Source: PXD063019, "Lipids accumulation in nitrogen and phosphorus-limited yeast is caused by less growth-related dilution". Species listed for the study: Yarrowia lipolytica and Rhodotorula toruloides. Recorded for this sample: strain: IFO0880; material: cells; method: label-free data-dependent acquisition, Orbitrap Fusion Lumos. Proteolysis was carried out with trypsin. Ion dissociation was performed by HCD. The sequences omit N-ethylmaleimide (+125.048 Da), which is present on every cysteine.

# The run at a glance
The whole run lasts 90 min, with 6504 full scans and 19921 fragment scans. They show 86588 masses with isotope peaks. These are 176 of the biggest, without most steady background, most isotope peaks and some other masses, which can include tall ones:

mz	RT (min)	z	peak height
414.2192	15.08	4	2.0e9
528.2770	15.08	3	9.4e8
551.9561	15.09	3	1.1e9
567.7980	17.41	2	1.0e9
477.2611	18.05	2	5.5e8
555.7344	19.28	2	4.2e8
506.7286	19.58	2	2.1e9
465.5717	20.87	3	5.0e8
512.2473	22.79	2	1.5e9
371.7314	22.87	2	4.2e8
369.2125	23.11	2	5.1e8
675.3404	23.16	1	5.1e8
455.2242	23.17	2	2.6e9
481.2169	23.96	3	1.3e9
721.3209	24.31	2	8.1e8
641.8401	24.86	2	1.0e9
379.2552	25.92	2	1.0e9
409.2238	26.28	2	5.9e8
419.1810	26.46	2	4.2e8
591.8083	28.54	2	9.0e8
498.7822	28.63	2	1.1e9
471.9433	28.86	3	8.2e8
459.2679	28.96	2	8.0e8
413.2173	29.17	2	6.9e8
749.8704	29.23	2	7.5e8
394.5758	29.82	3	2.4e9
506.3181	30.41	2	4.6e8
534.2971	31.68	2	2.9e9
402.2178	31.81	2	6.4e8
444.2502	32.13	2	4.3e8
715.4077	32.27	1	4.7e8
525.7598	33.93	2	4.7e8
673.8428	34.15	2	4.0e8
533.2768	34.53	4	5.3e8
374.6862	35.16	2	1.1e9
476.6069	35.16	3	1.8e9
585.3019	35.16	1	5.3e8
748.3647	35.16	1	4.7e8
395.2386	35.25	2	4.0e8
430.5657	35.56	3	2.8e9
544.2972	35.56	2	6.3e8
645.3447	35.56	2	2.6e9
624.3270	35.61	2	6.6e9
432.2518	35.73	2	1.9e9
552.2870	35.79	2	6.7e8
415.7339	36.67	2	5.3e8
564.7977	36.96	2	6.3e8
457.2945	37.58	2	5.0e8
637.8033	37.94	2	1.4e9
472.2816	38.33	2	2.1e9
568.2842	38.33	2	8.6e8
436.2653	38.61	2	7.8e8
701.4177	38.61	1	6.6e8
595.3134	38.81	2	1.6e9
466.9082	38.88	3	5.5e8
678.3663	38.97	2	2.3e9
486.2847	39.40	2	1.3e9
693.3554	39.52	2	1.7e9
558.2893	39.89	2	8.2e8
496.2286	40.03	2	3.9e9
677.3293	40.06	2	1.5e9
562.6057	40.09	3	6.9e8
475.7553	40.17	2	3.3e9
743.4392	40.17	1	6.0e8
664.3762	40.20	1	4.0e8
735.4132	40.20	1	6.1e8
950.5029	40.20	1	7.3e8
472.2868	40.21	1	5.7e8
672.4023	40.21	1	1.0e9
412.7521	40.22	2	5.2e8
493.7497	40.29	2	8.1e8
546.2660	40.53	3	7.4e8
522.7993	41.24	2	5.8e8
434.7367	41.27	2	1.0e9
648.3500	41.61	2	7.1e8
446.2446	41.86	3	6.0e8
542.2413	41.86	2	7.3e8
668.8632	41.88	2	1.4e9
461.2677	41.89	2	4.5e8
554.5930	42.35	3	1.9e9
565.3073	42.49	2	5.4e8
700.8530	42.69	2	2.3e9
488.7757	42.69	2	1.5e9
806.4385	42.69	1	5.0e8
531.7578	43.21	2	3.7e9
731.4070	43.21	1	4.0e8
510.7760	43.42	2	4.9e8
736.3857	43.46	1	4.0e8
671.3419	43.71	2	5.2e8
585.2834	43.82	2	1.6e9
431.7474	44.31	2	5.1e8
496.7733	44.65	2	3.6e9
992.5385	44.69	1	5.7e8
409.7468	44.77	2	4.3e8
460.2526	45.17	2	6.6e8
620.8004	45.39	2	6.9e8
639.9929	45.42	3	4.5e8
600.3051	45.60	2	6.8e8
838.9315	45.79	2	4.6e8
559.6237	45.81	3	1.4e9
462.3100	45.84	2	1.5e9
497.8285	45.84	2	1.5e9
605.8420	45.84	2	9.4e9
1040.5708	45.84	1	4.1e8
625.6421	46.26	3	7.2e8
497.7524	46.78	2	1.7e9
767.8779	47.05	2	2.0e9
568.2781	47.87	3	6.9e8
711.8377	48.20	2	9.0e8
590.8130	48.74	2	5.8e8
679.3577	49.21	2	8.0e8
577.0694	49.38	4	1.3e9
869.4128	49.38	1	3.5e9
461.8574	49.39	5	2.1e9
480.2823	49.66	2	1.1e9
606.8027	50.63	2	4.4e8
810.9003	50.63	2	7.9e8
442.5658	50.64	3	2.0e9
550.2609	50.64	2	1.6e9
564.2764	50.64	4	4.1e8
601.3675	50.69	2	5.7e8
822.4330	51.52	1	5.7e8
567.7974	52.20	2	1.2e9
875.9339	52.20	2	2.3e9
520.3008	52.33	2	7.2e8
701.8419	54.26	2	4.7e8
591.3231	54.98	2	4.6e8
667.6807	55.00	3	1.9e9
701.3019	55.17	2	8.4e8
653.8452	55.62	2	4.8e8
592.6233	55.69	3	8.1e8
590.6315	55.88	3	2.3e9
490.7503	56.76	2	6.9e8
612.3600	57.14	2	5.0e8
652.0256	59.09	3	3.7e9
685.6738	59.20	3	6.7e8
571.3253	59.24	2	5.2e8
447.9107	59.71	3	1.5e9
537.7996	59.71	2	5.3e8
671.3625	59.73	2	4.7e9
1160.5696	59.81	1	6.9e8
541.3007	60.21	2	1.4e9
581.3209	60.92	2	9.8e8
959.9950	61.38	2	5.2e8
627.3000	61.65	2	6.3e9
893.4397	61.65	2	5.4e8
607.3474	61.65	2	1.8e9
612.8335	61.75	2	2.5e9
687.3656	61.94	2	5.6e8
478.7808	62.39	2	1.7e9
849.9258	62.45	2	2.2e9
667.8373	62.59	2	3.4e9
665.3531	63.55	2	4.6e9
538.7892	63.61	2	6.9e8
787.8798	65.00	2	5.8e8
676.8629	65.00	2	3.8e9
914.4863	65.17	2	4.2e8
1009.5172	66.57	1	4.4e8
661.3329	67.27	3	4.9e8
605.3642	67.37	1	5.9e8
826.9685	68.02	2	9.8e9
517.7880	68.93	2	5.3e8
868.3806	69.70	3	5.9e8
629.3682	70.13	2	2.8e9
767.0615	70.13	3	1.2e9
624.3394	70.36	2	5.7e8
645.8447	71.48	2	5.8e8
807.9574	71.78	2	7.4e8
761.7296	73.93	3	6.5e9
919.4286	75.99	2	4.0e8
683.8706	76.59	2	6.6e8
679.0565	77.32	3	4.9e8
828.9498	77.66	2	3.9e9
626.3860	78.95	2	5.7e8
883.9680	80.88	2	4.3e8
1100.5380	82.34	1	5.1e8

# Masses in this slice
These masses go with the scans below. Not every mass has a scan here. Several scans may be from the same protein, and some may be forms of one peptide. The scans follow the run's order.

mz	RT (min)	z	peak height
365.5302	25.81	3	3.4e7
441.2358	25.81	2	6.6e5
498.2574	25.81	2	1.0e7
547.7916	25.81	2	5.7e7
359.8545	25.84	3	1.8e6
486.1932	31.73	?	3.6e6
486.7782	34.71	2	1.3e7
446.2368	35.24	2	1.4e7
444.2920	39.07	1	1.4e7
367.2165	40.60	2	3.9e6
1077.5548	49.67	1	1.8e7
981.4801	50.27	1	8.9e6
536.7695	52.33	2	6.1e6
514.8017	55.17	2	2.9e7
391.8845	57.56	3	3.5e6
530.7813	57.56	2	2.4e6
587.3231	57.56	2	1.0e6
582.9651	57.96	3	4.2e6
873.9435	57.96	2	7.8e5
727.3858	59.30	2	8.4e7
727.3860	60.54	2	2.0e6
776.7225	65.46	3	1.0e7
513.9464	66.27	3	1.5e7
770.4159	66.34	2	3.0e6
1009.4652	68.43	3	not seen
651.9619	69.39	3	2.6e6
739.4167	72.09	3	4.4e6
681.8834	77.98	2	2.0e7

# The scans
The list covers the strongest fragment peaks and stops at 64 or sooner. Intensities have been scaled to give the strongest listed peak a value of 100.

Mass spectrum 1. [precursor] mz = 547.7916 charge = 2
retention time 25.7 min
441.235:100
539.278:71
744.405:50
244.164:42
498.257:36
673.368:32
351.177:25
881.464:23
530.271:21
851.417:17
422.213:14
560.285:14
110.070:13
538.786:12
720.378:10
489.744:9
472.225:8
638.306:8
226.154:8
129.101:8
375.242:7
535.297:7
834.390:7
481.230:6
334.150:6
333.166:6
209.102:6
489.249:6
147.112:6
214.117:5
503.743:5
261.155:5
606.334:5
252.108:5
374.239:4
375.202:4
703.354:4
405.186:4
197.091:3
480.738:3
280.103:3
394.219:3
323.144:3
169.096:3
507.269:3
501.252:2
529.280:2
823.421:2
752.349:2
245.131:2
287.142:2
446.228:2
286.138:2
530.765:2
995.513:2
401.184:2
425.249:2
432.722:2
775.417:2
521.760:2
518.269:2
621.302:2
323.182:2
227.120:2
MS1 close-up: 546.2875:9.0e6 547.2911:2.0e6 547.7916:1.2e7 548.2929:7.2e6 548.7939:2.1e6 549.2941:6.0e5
Best candidate: VNHALANMPK (confidence 99%)
From: BY PROTMAP: gi|647401714|emb|CDR48069.1| RHTO0S16e00606g1_1 [Rhodosporidium toruloides] (FGENESH: predicted gene_9.131, A0A0K3CGU6)
Fragment assignments: y1 at 147.11, y2 at 244.16, y3 at 375.20, y4 at 489.25, y5 at 560.29, y6 at 673.37, y7 at 744.41, y8 at 881.46, y8²⁺ at 441.24, y9 at 995.51, y9²⁺ at 498.26, b2 at 214.12, b3 at 351.18, b4 at 422.21, b5 at 535.30, b6 at 606.33, b7 at 720.38, b8 at 851.42, y1-H2O at 129.10, y2-H2O at 226.15, y4-NH3 at 472.23, y8-NH3²⁺ at 432.72, y9-NH3²⁺ at 489.74, b2-NH3 at 197.09, b3-H2O at 333.17, b3-NH3 at 334.15, b4-NH3 at 405.19, b5-NH3 at 518.27, b7-NH3 at 703.35, b8-NH3 at 834.39, a3 at 323.18, a4 at 394.22, a8 at 823.42, p-H2O²⁺ at 538.79, p-NH3²⁺ at 539.28, internal HA at 209.10, internal NH at 252.11, internal NHA at 323.14, immonium H at 110.07

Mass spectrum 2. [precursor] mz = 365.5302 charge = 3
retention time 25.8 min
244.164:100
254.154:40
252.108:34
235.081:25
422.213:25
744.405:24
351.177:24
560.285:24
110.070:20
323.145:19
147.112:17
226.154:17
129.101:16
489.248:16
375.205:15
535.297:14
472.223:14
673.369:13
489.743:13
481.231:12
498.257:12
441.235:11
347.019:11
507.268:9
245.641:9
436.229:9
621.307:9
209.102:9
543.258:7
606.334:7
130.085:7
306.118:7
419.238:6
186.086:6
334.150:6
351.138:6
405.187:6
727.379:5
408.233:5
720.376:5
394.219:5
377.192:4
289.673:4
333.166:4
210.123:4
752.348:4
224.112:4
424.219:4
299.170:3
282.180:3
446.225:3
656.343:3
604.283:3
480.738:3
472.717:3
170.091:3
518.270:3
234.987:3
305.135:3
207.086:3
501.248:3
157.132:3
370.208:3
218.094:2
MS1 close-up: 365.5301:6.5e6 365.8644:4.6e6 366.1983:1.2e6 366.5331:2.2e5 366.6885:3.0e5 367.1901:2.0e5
Same neutral mass as scan 1, at another charge and at about the same time. The peaks in common include that scan's y2, y3, y4, y5, y6, y7, y8²⁺ and y9²⁺.
Best candidate: VNHALANMPK (confidence 99%)
From: BY PROTMAP: gi|647401714|emb|CDR48069.1| RHTO0S16e00606g1_1 [Rhodosporidium toruloides] (FGENESH: predicted gene_9.131, A0A0K3CGU6)
Fragment assignments: y1 at 147.11, y2 at 244.16, y3 at 375.21, y4 at 489.25, y5 at 560.29, y6 at 673.37, y7 at 744.41, y8²⁺ at 441.24, y9²⁺ at 498.26, b3 at 351.18, b4 at 422.21, b5 at 535.30, b6 at 606.33, b7 at 720.38, y1-H2O at 129.10, y1-NH3 at 130.09, y2-H2O at 226.15, y4-NH3 at 472.22, y5-NH3 at 543.26, y6-NH3 at 656.34, y7-NH3 at 727.38, y9-NH3²⁺ at 489.74, b3-H2O at 333.17, b3-NH3 at 334.15, b4-NH3 at 405.19, b5-NH3 at 518.27, a4 at 394.22, internal AN at 186.09, internal HA at 209.10, internal NH-CO at 224.11, internal NH at 252.11, internal LAN at 299.17, internal NHA at 323.15, internal ALAN at 370.21, internal NHAL at 436.23, immonium H at 110.07

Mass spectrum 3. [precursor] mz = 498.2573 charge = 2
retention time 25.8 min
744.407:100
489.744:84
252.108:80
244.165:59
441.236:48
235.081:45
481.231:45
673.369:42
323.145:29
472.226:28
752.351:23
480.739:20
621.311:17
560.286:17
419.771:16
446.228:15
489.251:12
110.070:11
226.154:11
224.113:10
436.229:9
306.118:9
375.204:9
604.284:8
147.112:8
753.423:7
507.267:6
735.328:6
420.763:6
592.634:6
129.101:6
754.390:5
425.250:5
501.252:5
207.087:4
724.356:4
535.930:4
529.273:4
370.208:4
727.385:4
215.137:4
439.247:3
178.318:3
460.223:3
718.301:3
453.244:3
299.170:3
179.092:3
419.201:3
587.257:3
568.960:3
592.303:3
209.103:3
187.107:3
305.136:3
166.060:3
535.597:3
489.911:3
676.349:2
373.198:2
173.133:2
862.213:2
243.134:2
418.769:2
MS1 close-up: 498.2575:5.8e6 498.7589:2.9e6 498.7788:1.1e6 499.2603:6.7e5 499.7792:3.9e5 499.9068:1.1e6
Against scan 1, this peptide measures about 99.07 Da lighter. The two peak together, so the shorter may have broken off the longer in the ion source. The peaks in common include scan 1's y1, y2, y3, y4, y5, y6, y7 and y8²⁺. Moved by the same mass: that scan's b3 to 252.11 (b2 here), b4 to 323.15 (b3 here), b5 to 436.23 (b4 here), b6 to 507.27 (b5 here), b7 to 621.31 (b6 here).
Best candidate: NHALANMPK (confidence 99%)
From: BY PROTMAP: gi|647401714|emb|CDR48069.1| RHTO0S16e00606g1_1 [Rhodosporidium toruloides] (FGENESH: predicted gene_9.131, A0A0K3CGU6)
Fragment assignments: y1 at 147.11, y2 at 244.17, y3 at 375.20, y4 at 489.25, y5 at 560.29, y6 at 673.37, y7 at 744.41, y8²⁺ at 441.24, b2 at 252.11, b3 at 323.15, b4 at 436.23, b5 at 507.27, b6 at 621.31, b7 at 752.35, y1-H2O at 129.10, y2-H2O at 226.15, y4-NH3 at 472.23, y7-NH3 at 727.39, b2-NH3 at 235.08, b3-H2O at 305.14, b3-NH3 at 306.12, b4-NH3 at 419.20, b6-NH3 at 604.28, b7-NH3 at 735.33, a2 at 224.11, a7 at 724.36, p-NH3²⁺ at 489.74, internal HA at 209.10, internal LAN at 299.17, internal ALAN at 370.21, immonium H at 110.07

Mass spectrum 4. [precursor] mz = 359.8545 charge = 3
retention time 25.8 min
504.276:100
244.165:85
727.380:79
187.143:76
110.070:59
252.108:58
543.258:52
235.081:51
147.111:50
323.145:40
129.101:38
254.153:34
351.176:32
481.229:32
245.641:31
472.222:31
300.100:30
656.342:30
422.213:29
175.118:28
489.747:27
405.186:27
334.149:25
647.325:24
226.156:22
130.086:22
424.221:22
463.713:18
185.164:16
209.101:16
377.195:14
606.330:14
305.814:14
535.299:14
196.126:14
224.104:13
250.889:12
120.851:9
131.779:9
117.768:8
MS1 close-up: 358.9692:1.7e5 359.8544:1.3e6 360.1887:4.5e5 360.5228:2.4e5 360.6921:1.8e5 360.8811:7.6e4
Against scan 1, the neutral mass is about 17.03 Da lighter. Recurring here: that scan's b3, b4, b5, b6, y1 and y2. Moved by the same mass, divided by the ion's charge: that scan's y4 to 472.22, y5 to 543.26, y6 to 656.34, y7 to 727.38, y9²⁺ to 489.75.
Best candidate: VNHALAN[Ammonia-loss]MPK (confidence 75%)
From: BY PROTMAP: gi|647401714|emb|CDR48069.1| RHTO0S16e00606g1_1 [Rhodosporidium toruloides] (FGENESH: predicted gene_9.131, A0A0K3CGU6), if the peptide is right
Fragment assignments: y1 at 147.11, y2 at 244.17, y4 at 472.22, y5 at 543.26, y6 at 656.34, y7 at 727.38, y9²⁺ at 489.75, b3 at 351.18, b4 at 422.21, b5 at 535.30, b6 at 606.33, y1-H2O at 129.10, y1-NH3 at 130.09, y2-H2O at 226.16, y9-NH3²⁺ at 481.23, b3-NH3 at 334.15, b4-NH3 at 405.19, internal HA at 209.10, internal NH at 252.11, internal AN[Ammonia-loss]M at 300.10, internal NHA at 323.15, immonium H at 110.07

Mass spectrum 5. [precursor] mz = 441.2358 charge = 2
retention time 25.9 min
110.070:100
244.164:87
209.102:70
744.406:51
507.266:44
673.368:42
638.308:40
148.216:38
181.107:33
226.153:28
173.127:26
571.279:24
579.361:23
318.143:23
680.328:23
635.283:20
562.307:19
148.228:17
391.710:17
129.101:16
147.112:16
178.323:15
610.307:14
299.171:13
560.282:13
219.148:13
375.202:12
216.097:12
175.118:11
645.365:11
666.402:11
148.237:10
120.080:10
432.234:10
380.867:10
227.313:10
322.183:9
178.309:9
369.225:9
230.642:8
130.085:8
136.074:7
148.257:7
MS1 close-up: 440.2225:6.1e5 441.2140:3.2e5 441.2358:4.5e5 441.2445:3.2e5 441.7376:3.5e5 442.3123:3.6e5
Against scan 3, the neutral mass is about 114.04 Da lighter. The two peak together, so the shorter may have broken off the longer in the ion source. Recurring here: that scan's y1, y2, y3, y5, y6 and y7. Shifted by that mass: scan 3's b3 to 209.10 (b2 here), b4 to 322.18 (b3 here), b6 to 507.27 (b5 here), b7 to 638.31 (b6 here).
Best candidate: HALANMPK (confidence 99%)
From: BY PROTMAP: gi|647401714|emb|CDR48069.1| RHTO0S16e00606g1_1 [Rhodosporidium toruloides] (FGENESH: predicted gene_9.131, A0A0K3CGU6)
Fragment assignments: y1 at 147.11, y2 at 244.16, y3 at 375.20, y5 at 560.28, y6 at 673.37, y7 at 744.41, b2 at 209.10, b3 at 322.18, b5 at 507.27, b6 at 638.31, y1-H2O at 129.10, y1-NH3 at 130.09, y2-H2O at 226.15, a2 at 181.11, a6 at 610.31, p-H2O²⁺ at 432.23, internal LAN at 299.17, immonium H at 110.07

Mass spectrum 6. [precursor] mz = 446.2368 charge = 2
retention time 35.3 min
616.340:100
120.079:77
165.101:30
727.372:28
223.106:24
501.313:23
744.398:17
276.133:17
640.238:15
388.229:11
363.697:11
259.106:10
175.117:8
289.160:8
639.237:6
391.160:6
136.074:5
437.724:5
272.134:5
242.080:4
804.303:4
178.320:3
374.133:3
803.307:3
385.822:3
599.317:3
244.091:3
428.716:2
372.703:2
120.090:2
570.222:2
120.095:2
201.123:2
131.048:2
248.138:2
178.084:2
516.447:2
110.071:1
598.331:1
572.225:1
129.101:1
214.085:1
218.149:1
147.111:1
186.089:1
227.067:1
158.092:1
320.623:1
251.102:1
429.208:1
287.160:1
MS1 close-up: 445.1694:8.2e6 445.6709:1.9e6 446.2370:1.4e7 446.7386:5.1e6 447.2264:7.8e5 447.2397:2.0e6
Best candidate: FQDLVNR (confidence 99%)
From: WD40-repeat-containing domain protein (AAT19DRAFT_10337, A0A2T0A0F5)
Fragment assignments: y1 at 175.12, y2 at 289.16, y3 at 388.23, y4 at 501.31, y5 at 616.34, y6 at 744.40, y6²⁺ at 372.70, b2 at 276.13, b3 at 391.16, y1-NH3 at 158.09, y2-NH3 at 272.13, y5-H2O at 598.33, y5-NH3 at 599.32, y6-NH3 at 727.37, y6-H2O²⁺ at 363.70, b2-NH3 at 259.11, b3-NH3 at 374.13, a2 at 248.14, p-NH3²⁺ at 437.72, internal QD at 244.09, immonium F at 120.08

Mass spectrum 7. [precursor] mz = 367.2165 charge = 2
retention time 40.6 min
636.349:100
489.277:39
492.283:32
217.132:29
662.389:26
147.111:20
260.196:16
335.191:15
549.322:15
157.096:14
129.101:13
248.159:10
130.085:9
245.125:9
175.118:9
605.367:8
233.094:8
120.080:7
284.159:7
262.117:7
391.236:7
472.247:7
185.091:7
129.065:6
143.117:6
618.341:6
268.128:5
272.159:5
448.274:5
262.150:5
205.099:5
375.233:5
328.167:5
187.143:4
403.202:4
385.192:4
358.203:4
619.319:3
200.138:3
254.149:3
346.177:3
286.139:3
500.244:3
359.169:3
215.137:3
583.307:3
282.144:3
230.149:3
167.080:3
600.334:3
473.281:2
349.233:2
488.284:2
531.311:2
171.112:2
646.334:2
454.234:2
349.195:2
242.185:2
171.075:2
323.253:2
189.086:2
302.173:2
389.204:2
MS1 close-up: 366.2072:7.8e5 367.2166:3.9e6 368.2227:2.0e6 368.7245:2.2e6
Best candidate: AGITMLK (confidence 95%)
From: FGENESH: predicted gene_5.294 protein (FGENESH: predicted gene_5.294, A0A0K3CDB3)
Fragment assignments: y1 at 147.11, y2 at 260.20, y3 at 391.24, y4 at 492.28, y5 at 605.37, y6 at 662.39, b2 at 129.07, y1-H2O at 129.10, y1-NH3 at 130.09, y2-H2O at 242.19, internal GIT-H2O at 254.15, internal GIT at 272.16, internal ITM-H2O at 328.17, internal ITM at 346.18, internal GITM at 403.20

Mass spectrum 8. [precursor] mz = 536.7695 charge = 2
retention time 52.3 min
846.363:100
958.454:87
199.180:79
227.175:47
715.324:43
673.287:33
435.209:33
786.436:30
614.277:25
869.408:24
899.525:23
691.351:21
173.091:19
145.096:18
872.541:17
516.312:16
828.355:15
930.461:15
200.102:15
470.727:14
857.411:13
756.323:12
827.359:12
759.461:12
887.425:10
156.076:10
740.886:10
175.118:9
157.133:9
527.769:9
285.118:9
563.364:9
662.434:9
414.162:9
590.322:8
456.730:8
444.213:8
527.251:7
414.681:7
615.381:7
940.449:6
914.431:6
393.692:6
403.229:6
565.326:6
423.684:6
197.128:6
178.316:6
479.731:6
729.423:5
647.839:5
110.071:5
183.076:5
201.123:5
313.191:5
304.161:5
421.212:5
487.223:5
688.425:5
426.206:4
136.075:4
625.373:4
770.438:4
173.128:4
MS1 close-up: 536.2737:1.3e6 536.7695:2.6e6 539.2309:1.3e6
Best candidate: LLMTSIEEH (confidence 99%)
From: Acyl-CoA N-acyltransferase (FGENESH: predicted gene_2.526, A0A0K3CE79)
Fragment assignments: y1 at 156.08, y2 at 285.12, y3 at 414.16, y5 at 614.28, y6 at 715.32, y7 at 846.36, y7²⁺ at 423.68, b2 at 227.18, y7-H2O at 828.36, y7-H2O²⁺ at 414.68, a2 at 199.18, p-H2O²⁺ at 527.77, immonium H at 110.07

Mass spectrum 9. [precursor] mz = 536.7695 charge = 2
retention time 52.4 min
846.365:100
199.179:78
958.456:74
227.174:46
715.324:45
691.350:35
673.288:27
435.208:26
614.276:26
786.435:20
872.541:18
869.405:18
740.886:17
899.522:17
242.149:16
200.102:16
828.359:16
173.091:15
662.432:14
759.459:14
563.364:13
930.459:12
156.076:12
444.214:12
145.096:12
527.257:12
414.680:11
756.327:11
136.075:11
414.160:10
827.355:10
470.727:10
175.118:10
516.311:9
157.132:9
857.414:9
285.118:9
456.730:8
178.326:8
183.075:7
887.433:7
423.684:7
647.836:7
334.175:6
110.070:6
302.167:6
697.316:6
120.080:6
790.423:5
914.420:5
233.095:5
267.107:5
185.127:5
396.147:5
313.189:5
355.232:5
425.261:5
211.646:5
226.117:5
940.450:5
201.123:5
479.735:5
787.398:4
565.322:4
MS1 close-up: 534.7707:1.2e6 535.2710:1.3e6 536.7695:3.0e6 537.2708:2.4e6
The same precursor as scan 8 and at about the same time. The peaks in common include that scan's b2, y1, y2, y3, y5, y6, y7 and y7²⁺.
Best candidate: LLMTSIEEH (confidence 99%)
From: Acyl-CoA N-acyltransferase (FGENESH: predicted gene_2.526, A0A0K3CE79)
Fragment assignments: y1 at 156.08, y2 at 285.12, y3 at 414.16, y5 at 614.28, y6 at 715.32, y7 at 846.37, y7²⁺ at 423.68, b2 at 227.17, y2-H2O at 267.11, y3-H2O at 396.15, y6-H2O at 697.32, y7-H2O at 828.36, y7-H2O²⁺ at 414.68, a2 at 199.18, internal TSI at 302.17, immonium H at 110.07

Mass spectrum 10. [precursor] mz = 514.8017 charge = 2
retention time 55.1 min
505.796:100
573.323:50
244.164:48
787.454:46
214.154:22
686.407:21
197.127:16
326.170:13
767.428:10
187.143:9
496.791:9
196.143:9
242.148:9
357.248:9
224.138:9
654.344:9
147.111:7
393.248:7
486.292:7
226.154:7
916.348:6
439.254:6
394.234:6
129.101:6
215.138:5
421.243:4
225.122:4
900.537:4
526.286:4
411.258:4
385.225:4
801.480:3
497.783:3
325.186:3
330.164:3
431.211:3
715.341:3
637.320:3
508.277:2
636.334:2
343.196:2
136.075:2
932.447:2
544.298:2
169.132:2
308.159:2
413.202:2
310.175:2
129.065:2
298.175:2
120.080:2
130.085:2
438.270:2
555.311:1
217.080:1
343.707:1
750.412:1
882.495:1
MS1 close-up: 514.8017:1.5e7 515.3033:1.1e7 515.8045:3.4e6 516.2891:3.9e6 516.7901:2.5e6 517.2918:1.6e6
Best candidate: QLTLSELPK (confidence 99%)
From: MMS19 nucleotide excision repair protein (AAT19DRAFT_9182, A0A2T0AJE4)
Fragment assignments: y1 at 147.11, y2 at 244.16, y3 at 357.25, y4 at 486.29, y5 at 573.32, y6 at 686.41, y6²⁺ at 343.71, y7 at 787.45, y7²⁺ at 394.23, y8 at 900.54, b2 at 242.15, b3 at 343.20, b8 at 882.50, y1-H2O at 129.10, y1-NH3 at 130.09, y2-H2O at 226.15, y5-H2O at 555.31, y7-H2O²⁺ at 385.23, b2-H2O at 224.14, b2-NH3 at 225.12, b3-H2O at 325.19, b3-NH3 at 326.17, b4-H2O at 438.27, b4-NH3 at 439.25, b5-NH3 at 526.29, b6-H2O at 654.34, b7-H2O at 767.43, a2 at 214.15, p-H2O²⁺ at 505.80, internal LT-CO at 187.14, internal LT-H2O at 197.13, internal LT at 215.14, internal SE at 217.08, internal LSE at 330.16, internal TLSE at 431.21

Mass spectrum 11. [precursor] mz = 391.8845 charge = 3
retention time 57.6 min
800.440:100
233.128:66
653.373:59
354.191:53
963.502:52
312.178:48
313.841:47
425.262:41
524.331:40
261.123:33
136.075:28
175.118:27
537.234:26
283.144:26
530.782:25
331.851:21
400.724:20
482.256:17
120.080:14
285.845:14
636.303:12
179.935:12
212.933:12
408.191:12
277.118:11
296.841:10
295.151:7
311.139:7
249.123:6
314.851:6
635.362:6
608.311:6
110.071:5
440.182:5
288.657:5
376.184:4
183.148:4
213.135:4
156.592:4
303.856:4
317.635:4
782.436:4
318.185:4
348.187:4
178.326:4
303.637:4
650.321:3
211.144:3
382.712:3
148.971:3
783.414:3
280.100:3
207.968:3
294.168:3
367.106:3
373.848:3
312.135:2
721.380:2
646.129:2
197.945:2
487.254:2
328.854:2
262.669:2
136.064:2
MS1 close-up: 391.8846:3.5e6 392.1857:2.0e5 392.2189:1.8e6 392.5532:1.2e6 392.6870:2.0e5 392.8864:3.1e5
Best candidate: IPYFEVIHR (confidence 99%)
From: WD40-repeat-containing domain protein (AAT19DRAFT_10337, A0A2T0A0F5)
Fragment assignments: y1 at 175.12, y2 at 312.18, y2²⁺ at 156.59, y3 at 425.26, y3²⁺ at 213.14, y4 at 524.33, y4²⁺ at 262.67, y5 at 653.37, y6 at 800.44, y6²⁺ at 400.72, y7 at 963.50, y7²⁺ at 482.26, y8²⁺ at 530.78, y8³⁺ at 354.19, b2 at 211.14, b5 at 650.32, y2-H2O at 294.17, y2-NH3 at 295.15, y5-H2O at 635.36, y5-H2O²⁺ at 318.19, y6-H2O at 782.44, y6-NH3 at 783.41, a2 at 183.15, internal PY-CO at 233.13, internal FE-CO at 249.12, internal PY at 261.12, internal FE at 277.12, internal YF-CO at 283.14, internal YF at 311.14, internal FEV at 376.18, internal PYF at 408.19, internal YFE at 440.18, internal PYFE at 537.23, internal PYFEV at 636.30, immonium H at 110.07, immonium F at 120.08, immonium Y at 136.08

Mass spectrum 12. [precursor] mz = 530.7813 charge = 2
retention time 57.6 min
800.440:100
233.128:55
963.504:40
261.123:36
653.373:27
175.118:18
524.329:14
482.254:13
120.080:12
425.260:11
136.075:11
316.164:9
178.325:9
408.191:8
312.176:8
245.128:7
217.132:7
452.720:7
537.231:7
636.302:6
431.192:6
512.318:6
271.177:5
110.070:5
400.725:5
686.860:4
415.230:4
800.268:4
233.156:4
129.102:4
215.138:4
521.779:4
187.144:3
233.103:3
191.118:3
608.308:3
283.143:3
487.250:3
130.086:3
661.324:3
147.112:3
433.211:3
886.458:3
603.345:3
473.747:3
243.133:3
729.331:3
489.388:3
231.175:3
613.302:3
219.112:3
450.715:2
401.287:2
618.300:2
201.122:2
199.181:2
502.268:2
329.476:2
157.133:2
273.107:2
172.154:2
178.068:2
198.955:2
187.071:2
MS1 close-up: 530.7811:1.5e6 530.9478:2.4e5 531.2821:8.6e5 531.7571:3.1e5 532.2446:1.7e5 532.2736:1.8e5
Relative to scan 11, this peptide measures about 113.08 Da lighter. The two peak together, so the shorter may have broken off the longer in the ion source. Shared peaks include that scan's y2, y3, y4, y5, y6, y6²⁺, y7 and y7²⁺. Moved by the same mass: that scan's b5 to 537.23 (b4 here).
Best candidate: PYFEVIHR (confidence 99%)
From: WD40-repeat-containing domain protein (AAT19DRAFT_10337, A0A2T0A0F5)
Fragment assignments: y1 at 175.12, y2 at 312.18, y3 at 425.26, y4 at 524.33, y5 at 653.37, y6 at 800.44, y6²⁺ at 400.73, y7 at 963.50, y7²⁺ at 482.25, b2 at 261.12, b3 at 408.19, b4 at 537.23, b5 at 636.30, y7-NH3²⁺ at 473.75, a2 at 233.13, a5 at 608.31, p-H2O²⁺ at 521.78, immonium H at 110.07, immonium F at 120.08, immonium Y at 136.08

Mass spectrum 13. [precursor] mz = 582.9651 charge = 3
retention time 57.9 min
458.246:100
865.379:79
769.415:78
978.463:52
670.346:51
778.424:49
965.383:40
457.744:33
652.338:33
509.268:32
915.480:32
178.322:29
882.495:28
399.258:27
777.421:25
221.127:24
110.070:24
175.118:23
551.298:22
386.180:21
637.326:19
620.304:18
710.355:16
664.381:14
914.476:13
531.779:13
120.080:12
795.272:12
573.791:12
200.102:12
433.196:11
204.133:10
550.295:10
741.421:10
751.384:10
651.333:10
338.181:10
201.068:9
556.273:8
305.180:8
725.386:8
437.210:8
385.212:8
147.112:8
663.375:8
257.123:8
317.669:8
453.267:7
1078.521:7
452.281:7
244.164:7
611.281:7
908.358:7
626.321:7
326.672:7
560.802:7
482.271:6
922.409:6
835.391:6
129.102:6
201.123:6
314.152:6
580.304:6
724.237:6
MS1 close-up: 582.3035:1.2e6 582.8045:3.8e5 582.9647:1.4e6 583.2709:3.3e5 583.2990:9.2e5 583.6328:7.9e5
Best candidate: LRPDSTVICQGFTGK (confidence 99%)
From: Succinate--CoA ligase [ADP-forming] subunit alpha, mitochondrial (AAT19DRAFT_16144, A0A2T0A5U1)
Fragment assignments: y1 at 147.11, y2 at 204.13, y3 at 305.18, y5 at 509.27, y6 at 637.33, y7 at 865.38, y7²⁺ at 433.20, y8 at 978.46, b4 at 482.27, b6 at 670.35, b7 at 769.42, b7²⁺ at 385.21, b8 at 882.50, y1-H2O at 129.10, y6-NH3 at 620.30, b3-H2O²⁺ at 175.12, b6-H2O at 652.34, b6-H2O²⁺ at 326.67, a7 at 741.42, internal TV at 201.12, immonium F at 120.08

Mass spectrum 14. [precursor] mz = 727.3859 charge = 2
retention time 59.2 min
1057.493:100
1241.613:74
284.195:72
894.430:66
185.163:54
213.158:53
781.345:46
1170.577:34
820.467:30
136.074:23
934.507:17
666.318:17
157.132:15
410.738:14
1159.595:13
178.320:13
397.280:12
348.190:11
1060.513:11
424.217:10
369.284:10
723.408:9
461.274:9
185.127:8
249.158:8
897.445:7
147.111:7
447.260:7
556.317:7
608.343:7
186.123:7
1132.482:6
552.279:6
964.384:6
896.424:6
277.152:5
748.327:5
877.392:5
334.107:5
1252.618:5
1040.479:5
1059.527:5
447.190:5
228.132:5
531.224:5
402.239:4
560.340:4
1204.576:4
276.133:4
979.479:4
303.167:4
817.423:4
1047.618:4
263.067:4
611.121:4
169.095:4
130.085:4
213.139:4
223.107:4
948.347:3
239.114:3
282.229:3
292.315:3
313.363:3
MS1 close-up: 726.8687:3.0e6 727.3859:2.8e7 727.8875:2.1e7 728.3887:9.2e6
Best candidate: LVALYIDNQNYK (confidence 99%)
From: BY PROTMAP: gi|647401714|emb|CDR48069.1| RHTO0S16e00606g1_1 [Rhodosporidium toruloides] (FGENESH: predicted gene_9.131, A0A0K3CGU6)
Fragment assignments: y1 at 147.11, y3 at 424.22, y4 at 552.28, y5 at 666.32, y6 at 781.35, y7 at 894.43, y8 at 1057.49, y9 at 1170.58, y10 at 1241.61, b2 at 213.16, b3 at 284.20, b4 at 397.28, b5 at 560.34, y1-NH3 at 130.09, a2 at 185.16, a4 at 369.28, internal LY-CO at 249.16, internal LY at 277.15, internal ALY at 348.19, internal VALY at 447.26, internal ALYI at 461.27, immonium Y at 136.07
Looks chimeric with: LAM[Oxidation]DVTSDDPALNPPHTLGAK, charge 3, m/z 727.03; its peaks: b2 at 185.13, b4 at 447.19, y7 at 723.41, y8 at 820.47, y9 at 934.51, b9 at 964.38, b11 at 1132.48

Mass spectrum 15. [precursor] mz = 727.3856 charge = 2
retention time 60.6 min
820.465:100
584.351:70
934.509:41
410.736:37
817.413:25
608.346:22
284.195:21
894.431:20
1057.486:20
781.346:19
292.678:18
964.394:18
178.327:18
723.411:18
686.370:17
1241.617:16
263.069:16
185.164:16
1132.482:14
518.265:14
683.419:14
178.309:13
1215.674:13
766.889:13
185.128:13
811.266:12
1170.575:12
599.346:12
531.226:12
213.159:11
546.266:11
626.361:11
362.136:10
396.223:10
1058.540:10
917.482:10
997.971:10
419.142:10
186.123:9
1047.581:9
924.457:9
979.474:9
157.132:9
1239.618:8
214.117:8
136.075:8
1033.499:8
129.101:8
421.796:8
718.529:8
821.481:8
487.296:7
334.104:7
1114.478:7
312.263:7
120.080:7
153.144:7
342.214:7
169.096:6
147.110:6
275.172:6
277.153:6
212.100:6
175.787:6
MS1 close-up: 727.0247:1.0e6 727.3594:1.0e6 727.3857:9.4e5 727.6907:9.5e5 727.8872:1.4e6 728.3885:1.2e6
Same precursor as scan 14. The peaks in common include that scan's b2, b3, y1, y6, y7, y8, y9 and y10.
Best candidate: LVALYIDNQNYK (confidence 99%)
From: BY PROTMAP: gi|647401714|emb|CDR48069.1| RHTO0S16e00606g1_1 [Rhodosporidium toruloides] (FGENESH: predicted gene_9.131, A0A0K3CGU6)
Fragment assignments: y1 at 147.11, y6 at 781.35, y7 at 894.43, y8 at 1057.49, y9 at 1170.58, y10 at 1241.62, b2 at 213.16, b3 at 284.20, y1-H2O at 129.10, a2 at 185.16, immonium Y at 136.08
Looks chimeric with: LAM[Oxidation]DVTSDDPALNPPHTLGAK, charge 3, m/z 727.03; its peaks: b2 at 185.13, y3 at 275.17, y6 at 626.36, y7 at 723.41, y8 at 820.47, y9 at 934.51, b9 at 964.39, b11 at 1132.48, y12 at 1215.67

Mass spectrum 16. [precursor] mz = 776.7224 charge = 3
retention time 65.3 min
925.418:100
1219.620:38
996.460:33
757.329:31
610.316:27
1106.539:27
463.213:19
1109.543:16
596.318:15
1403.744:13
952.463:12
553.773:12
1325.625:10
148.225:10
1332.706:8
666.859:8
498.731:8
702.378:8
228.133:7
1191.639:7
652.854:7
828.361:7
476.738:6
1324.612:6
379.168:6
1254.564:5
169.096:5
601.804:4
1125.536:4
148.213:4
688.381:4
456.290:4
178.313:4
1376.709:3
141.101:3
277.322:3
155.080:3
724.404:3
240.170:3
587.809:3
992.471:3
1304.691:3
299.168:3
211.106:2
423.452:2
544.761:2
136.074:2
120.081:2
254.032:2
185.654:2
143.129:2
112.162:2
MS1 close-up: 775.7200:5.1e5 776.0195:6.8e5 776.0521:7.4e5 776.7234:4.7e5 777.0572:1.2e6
Best candidate: SRLVGPNCPGIIAPAPNGGGCK (confidence 90%)
From: Succinate--CoA ligase [ADP-forming] subunit alpha, mitochondrial (AAT19DRAFT_16144, A0A2T0A5U1)
Fragment assignments: y7 at 757.33, y7²⁺ at 379.17, y8 at 828.36, y9 at 925.42, y9²⁺ at 463.21, y10 at 996.46, y10²⁺ at 498.73, y11 at 1109.54, y14 at 1376.71, b4 at 456.29, b7 at 724.40, b8 at 952.46, b8²⁺ at 476.74, b10 at 1106.54, b10²⁺ at 553.77, b11 at 1219.62, b11²⁺ at 610.32, b12 at 1332.71, b12²⁺ at 666.86, b13 at 1403.74, b13²⁺ at 702.38, b10-H2O²⁺ at 544.76, b11-NH3²⁺ at 601.80, internal AP-CO at 141.10, internal GP at 155.08, internal AP at 169.10

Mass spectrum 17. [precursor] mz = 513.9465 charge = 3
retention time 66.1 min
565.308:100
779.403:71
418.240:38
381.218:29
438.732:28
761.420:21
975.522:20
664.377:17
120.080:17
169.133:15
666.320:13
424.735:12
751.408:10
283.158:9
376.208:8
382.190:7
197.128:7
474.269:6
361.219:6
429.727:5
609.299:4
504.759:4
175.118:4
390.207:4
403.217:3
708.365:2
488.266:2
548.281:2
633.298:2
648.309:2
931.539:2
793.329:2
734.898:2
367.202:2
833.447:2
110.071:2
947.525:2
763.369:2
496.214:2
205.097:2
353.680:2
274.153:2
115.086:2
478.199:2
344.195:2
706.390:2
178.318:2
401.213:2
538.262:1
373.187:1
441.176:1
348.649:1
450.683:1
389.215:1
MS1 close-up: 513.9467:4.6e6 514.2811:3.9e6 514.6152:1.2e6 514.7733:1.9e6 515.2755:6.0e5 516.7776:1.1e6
Best candidate: AGTEHLGLPVFGSVR (confidence 99%)
From: Succinate--CoA ligase [ADP-forming] subunit alpha, mitochondrial (AAT19DRAFT_16144, A0A2T0A5U1)
Fragment assignments: y1 at 175.12, y3 at 361.22, y4 at 418.24, y5 at 565.31, y5²⁺ at 283.16, y6 at 664.38, y7²⁺ at 381.22, y9 at 931.54, y13²⁺ at 706.39, y14²⁺ at 734.90, b5 at 496.21, b6 at 609.30, b7 at 666.32, b8 at 779.40, b8²⁺ at 390.21, b9²⁺ at 438.73, b10 at 975.52, b10²⁺ at 488.27, y3-NH3 at 344.20, y4-NH3 at 401.21, y5-NH3 at 548.28, y5-H2O²⁺ at 274.15, b5-H2O at 478.20, b7-H2O at 648.31, b9-H2O²⁺ at 429.73, a8 at 751.41, a10 at 947.53, internal PV-CO at 169.13, internal PV at 197.13, internal FG at 205.10, immonium H at 110.07, immonium F at 120.08

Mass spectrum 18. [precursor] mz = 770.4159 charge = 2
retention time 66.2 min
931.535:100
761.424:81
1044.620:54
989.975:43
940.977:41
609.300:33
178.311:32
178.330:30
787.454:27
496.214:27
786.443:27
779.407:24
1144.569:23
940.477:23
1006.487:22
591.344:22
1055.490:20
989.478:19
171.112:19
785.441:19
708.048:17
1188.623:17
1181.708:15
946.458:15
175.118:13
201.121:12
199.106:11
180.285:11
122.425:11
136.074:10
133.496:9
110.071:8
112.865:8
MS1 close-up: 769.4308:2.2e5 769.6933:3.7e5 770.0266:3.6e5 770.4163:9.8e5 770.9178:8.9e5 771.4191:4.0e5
The same neutral mass as scan 17, at another charge and at about the same time. Shared peaks include scan 17's b5, b6, b8, y1 and y9.
Best candidate: AGTEHLGLPVFGSVR (confidence 90%)
From: Succinate--CoA ligase [ADP-forming] subunit alpha, mitochondrial (AAT19DRAFT_16144, A0A2T0A5U1)
Fragment assignments: y1 at 175.12, y7 at 761.42, y9 at 931.54, y10 at 1044.62, y11²⁺ at 591.34, b5 at 496.21, b6 at 609.30, b8 at 779.41, internal LG at 171.11, immonium H at 110.07

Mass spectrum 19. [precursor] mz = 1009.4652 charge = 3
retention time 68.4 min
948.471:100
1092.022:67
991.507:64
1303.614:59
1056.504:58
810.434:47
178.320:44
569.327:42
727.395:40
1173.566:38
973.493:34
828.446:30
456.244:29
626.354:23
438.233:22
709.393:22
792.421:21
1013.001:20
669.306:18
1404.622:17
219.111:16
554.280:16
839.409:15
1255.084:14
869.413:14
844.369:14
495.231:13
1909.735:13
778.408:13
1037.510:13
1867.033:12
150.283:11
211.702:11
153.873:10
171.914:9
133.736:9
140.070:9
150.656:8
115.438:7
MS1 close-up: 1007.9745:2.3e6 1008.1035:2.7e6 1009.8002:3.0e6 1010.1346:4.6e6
Best candidate: AFSDPYYASEPQDFNPLAAEQERPQR (confidence 90%)
From: t-SNARE (AAT19DRAFT_8987, A0A2T0AIU7)
Fragment assignments: y13²⁺ at 778.41, y16²⁺ at 948.47, y17²⁺ at 1013.00, y18²⁺ at 1056.50, y19²⁺ at 1092.02, y20²⁺ at 1173.57, y21²⁺ at 1255.08, y22²⁺ at 1303.61, y24²⁺ at 1404.62, b2 at 219.11

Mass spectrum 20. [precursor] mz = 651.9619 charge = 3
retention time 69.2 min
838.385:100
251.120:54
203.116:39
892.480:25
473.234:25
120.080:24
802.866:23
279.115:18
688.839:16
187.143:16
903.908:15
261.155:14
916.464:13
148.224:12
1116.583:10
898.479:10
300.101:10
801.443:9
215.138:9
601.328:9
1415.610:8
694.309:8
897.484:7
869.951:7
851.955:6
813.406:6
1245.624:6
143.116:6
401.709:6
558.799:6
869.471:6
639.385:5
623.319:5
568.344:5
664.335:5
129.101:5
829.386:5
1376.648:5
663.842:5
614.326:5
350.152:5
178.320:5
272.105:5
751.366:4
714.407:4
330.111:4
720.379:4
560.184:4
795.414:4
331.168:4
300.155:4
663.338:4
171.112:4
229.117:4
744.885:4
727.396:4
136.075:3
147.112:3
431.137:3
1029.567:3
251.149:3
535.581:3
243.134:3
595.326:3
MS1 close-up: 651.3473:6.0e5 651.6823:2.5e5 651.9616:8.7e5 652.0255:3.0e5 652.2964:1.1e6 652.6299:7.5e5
Best candidate: FMACMESLDSIKPDNK (confidence 99%)
From: BY PROTMAP: gi|472587283|gb|EMS24782.1| prefoldin subunit 5 [Rhodosporidium toruloides NP11] gi|647401210|emb|CDR47292.1| RHTO0S14e01728g1_1 [Rhodosporidium toruloides] (FGENESH: predicted gene_2.571, A0A0K3CEB7)
Fragment assignments: y1 at 147.11, y2 at 261.16, y4 at 473.23, y5 at 601.33, y6 at 714.41, y7 at 801.44, y8 at 916.46, y10 at 1116.58, y10²⁺ at 558.80, y11 at 1245.62, y11²⁺ at 623.32, y12²⁺ at 688.84, y13²⁺ at 802.87, y13³⁺ at 535.58, y14²⁺ at 838.39, y15²⁺ at 903.91, b2 at 279.12, b3 at 350.15, y1-H2O at 129.10, y14-H2O²⁺ at 829.39, a2 at 251.12, internal LD at 229.12, internal AC-CO at 272.11, internal AC at 300.10, internal MAC at 431.14, internal ACME at 560.18, immonium F at 120.08

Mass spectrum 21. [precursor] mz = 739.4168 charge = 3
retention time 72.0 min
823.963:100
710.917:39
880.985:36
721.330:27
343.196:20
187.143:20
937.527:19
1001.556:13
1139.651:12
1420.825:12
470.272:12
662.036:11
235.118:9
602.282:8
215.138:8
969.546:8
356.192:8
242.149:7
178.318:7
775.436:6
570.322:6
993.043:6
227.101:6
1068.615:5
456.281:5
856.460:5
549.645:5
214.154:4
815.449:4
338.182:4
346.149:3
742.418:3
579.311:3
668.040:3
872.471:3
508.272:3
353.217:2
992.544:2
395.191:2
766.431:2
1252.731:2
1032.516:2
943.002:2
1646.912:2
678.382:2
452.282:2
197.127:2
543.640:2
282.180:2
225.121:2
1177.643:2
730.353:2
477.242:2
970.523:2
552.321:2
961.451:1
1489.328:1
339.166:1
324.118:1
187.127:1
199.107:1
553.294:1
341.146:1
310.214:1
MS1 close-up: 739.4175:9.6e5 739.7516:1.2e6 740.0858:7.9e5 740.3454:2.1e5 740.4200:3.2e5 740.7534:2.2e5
Best candidate: TIQLNPEPAIAVLNGSKPPTR (confidence 99%)
From: Acyl-CoA N-acyltransferase (FGENESH: predicted gene_2.526, A0A0K3CE79)
Fragment assignments: y4 at 470.27, y7 at 742.42, y8 at 856.46, y9 at 969.55, y10 at 1068.62, y11 at 1139.65, y12 at 1252.73, y14 at 1420.83, y14²⁺ at 710.92, y15²⁺ at 775.44, y16 at 1646.91, y16²⁺ at 823.96, y17²⁺ at 880.99, y18²⁺ at 937.53, y19²⁺ at 1001.56, y19³⁺ at 668.04, b2 at 215.14, b3 at 343.20, b4 at 456.28, b5 at 570.32, y3-NH3 at 356.19, y15-H2O²⁺ at 766.43, y16-NH3²⁺ at 815.45, y17-NH3²⁺ at 872.47, y19-H2O²⁺ at 992.54, y19-NH3²⁺ at 993.04, b2-H2O at 197.13, b5-NH3 at 553.29, a2 at 187.14, internal PT at 199.11, internal IQ-CO at 214.15, internal PE at 227.10, internal IQ at 242.15, internal PAI at 282.18, internal NPE at 341.15, internal PAIA at 353.22, internal PEPA at 395.19, internal PEPAI at 508.27, internal PEPAIA at 579.31

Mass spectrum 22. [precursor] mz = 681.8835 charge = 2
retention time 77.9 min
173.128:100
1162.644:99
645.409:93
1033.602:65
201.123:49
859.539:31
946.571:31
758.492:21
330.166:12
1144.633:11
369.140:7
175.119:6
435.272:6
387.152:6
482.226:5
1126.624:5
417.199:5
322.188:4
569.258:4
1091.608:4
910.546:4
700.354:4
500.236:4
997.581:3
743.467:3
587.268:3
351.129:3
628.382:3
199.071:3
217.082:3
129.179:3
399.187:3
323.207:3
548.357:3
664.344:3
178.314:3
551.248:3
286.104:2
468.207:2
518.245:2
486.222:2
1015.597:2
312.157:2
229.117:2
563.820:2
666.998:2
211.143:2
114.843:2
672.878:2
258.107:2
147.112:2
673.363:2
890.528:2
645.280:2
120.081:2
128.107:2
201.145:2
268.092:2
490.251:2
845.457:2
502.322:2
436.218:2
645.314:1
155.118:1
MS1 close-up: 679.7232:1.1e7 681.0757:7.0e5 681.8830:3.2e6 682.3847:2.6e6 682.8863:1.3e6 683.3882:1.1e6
Best candidate: TVESSTLPILFR (confidence 99%)
From: MMS19 nucleotide excision repair protein (AAT19DRAFT_9182, A0A2T0AJE4)
Fragment assignments: y1 at 175.12, y2 at 322.19, y3 at 435.27, y4 at 548.36, y5 at 645.41, y6 at 758.49, y7 at 859.54, y8 at 946.57, y9 at 1033.60, y10 at 1162.64, b2 at 201.12, b3 at 330.17, b4 at 417.20, y5-NH3 at 628.38, y9-H2O at 1015.60, y10-H2O at 1144.63, b3-H2O at 312.16, b4-H2O at 399.19, b5-H2O at 486.22, b6-H2O at 587.27, b7-H2O at 700.35, a2 at 173.13, p-H2O²⁺ at 672.88, internal ES-H2O at 199.07, internal LP at 211.14, internal ES at 217.08, internal VE at 229.12, immonium F at 120.08

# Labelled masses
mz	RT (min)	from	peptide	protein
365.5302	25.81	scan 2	VNHALANMPK	BY PROTMAP: gi|647401714|emb|CDR48069.1| RHTO0S16e00606g1_1 [Rhodosporidium toruloides] (A0A0K3CGU6)
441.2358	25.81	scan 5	HALANMPK	BY PROTMAP: gi|647401714|emb|CDR48069.1| RHTO0S16e00606g1_1 [Rhodosporidium toruloides] (A0A0K3CGU6)
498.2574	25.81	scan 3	NHALANMPK	BY PROTMAP: gi|647401714|emb|CDR48069.1| RHTO0S16e00606g1_1 [Rhodosporidium toruloides] (A0A0K3CGU6)
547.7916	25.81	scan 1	VNHALANMPK	BY PROTMAP: gi|647401714|emb|CDR48069.1| RHTO0S16e00606g1_1 [Rhodosporidium toruloides] (A0A0K3CGU6)
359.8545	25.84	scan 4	VNHALAN[Ammonia-loss]MPK (uncertain)	BY PROTMAP: gi|647401714|emb|CDR48069.1| RHTO0S16e00606g1_1 [Rhodosporidium toruloides] (A0A0K3CGU6), if the peptide is right
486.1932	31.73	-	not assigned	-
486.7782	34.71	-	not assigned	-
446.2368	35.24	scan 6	FQDLVNR	WD40-repeat-containing domain protein (A0A2T0A0F5)
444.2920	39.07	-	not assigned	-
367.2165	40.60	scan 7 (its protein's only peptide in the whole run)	AGITMLK	FGENESH: predicted gene_5.294 protein (A0A0K3CDB3) (rests on one peptide)
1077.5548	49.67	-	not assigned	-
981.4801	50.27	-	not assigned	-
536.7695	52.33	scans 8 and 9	LLMTSIEEH	Acyl-CoA N-acyltransferase (A0A0K3CE79)
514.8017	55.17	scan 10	QLTLSELPK	MMS19 nucleotide excision repair protein (A0A2T0AJE4)
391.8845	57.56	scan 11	IPYFEVIHR	WD40-repeat-containing domain protein (A0A2T0A0F5)
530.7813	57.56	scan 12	PYFEVIHR	WD40-repeat-containing domain protein (A0A2T0A0F5)
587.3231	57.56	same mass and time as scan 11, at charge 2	IPYFEVIHR	WD40-repeat-containing domain protein (A0A2T0A0F5)
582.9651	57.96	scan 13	LRPDSTVICQGFTGK	Succinate--CoA ligase [ADP-forming] subunit alpha, mitochondrial (A0A2T0A5U1)
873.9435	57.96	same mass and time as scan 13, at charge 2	LRPDSTVICQGFTGK	Succinate--CoA ligase [ADP-forming] subunit alpha, mitochondrial (A0A2T0A5U1)
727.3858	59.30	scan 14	LVALYIDNQNYK	BY PROTMAP: gi|647401714|emb|CDR48069.1| RHTO0S16e00606g1_1 [Rhodosporidium toruloides] (A0A0K3CGU6)
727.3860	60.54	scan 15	LVALYIDNQNYK	BY PROTMAP: gi|647401714|emb|CDR48069.1| RHTO0S16e00606g1_1 [Rhodosporidium toruloides] (A0A0K3CGU6)
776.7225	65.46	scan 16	SRLVGPNCPGIIAPAPNGGGCK	Succinate--CoA ligase [ADP-forming] subunit alpha, mitochondrial (A0A2T0A5U1)
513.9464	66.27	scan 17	AGTEHLGLPVFGSVR	Succinate--CoA ligase [ADP-forming] subunit alpha, mitochondrial (A0A2T0A5U1)
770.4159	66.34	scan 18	AGTEHLGLPVFGSVR	Succinate--CoA ligase [ADP-forming] subunit alpha, mitochondrial (A0A2T0A5U1)
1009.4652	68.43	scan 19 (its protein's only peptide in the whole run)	AFSDPYYASEPQDFNPLAAEQERPQR	t-SNARE (A0A2T0AIU7) (rests on one peptide)
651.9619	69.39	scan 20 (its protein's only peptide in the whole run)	FMACMESLDSIKPDNK	BY PROTMAP: gi|472587283|gb|EMS24782.1| prefoldin subunit 5 [Rhodosporidium toruloides NP11] gi|647401210|emb|CDR47292.1| RHTO0S14e01728g1_1 [Rhodosporidium toruloides] (A0A0K3CEB7) (rests on one peptide)
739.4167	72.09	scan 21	TIQLNPEPAIAVLNGSKPPTR	Acyl-CoA N-acyltransferase (A0A0K3CE79)
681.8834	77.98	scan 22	TVESSTLPILFR	MMS19 nucleotide excision repair protein (A0A2T0AJE4)

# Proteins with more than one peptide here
- Scans 1, 2, 3, 5, 14 and 15: 4 peptides of BY PROTMAP: gi|647401714|emb|CDR48069.1| RHTO0S16e00606g1_1 [Rhodosporidium toruloides] (FGENESH: predicted gene_9.131, A0A0K3CGU6). These scans cover residues 133-144 and 176-185 of its 422 residues. Scan 4 may belong here too.
- Scans 6, 11 and 12: 3 peptides of WD40-repeat-containing domain protein (AAT19DRAFT_10337, A0A2T0A0F5). These scans cover residues 277-292 of its 488 residues.
- Scans 8, 9 and 21: 2 peptides of Acyl-CoA N-acyltransferase (FGENESH: predicted gene_2.526, A0A0K3CE79). These scans cover residues 169-189 and 282-290 of its 355 residues.
- Scans 10 and 22: 2 peptides of MMS19 nucleotide excision repair protein (AAT19DRAFT_9182, A0A2T0AJE4). These scans cover residues 546-557 and 947-955 of its 1082 residues.
- Scans 13, 16, 17 and 18: 3 peptides of Succinate--CoA ligase [ADP-forming] subunit alpha, mitochondrial (AAT19DRAFT_16144, A0A2T0A5U1). These scans cover residues 41-55, 80-94 and 154-175 of its 337 residues.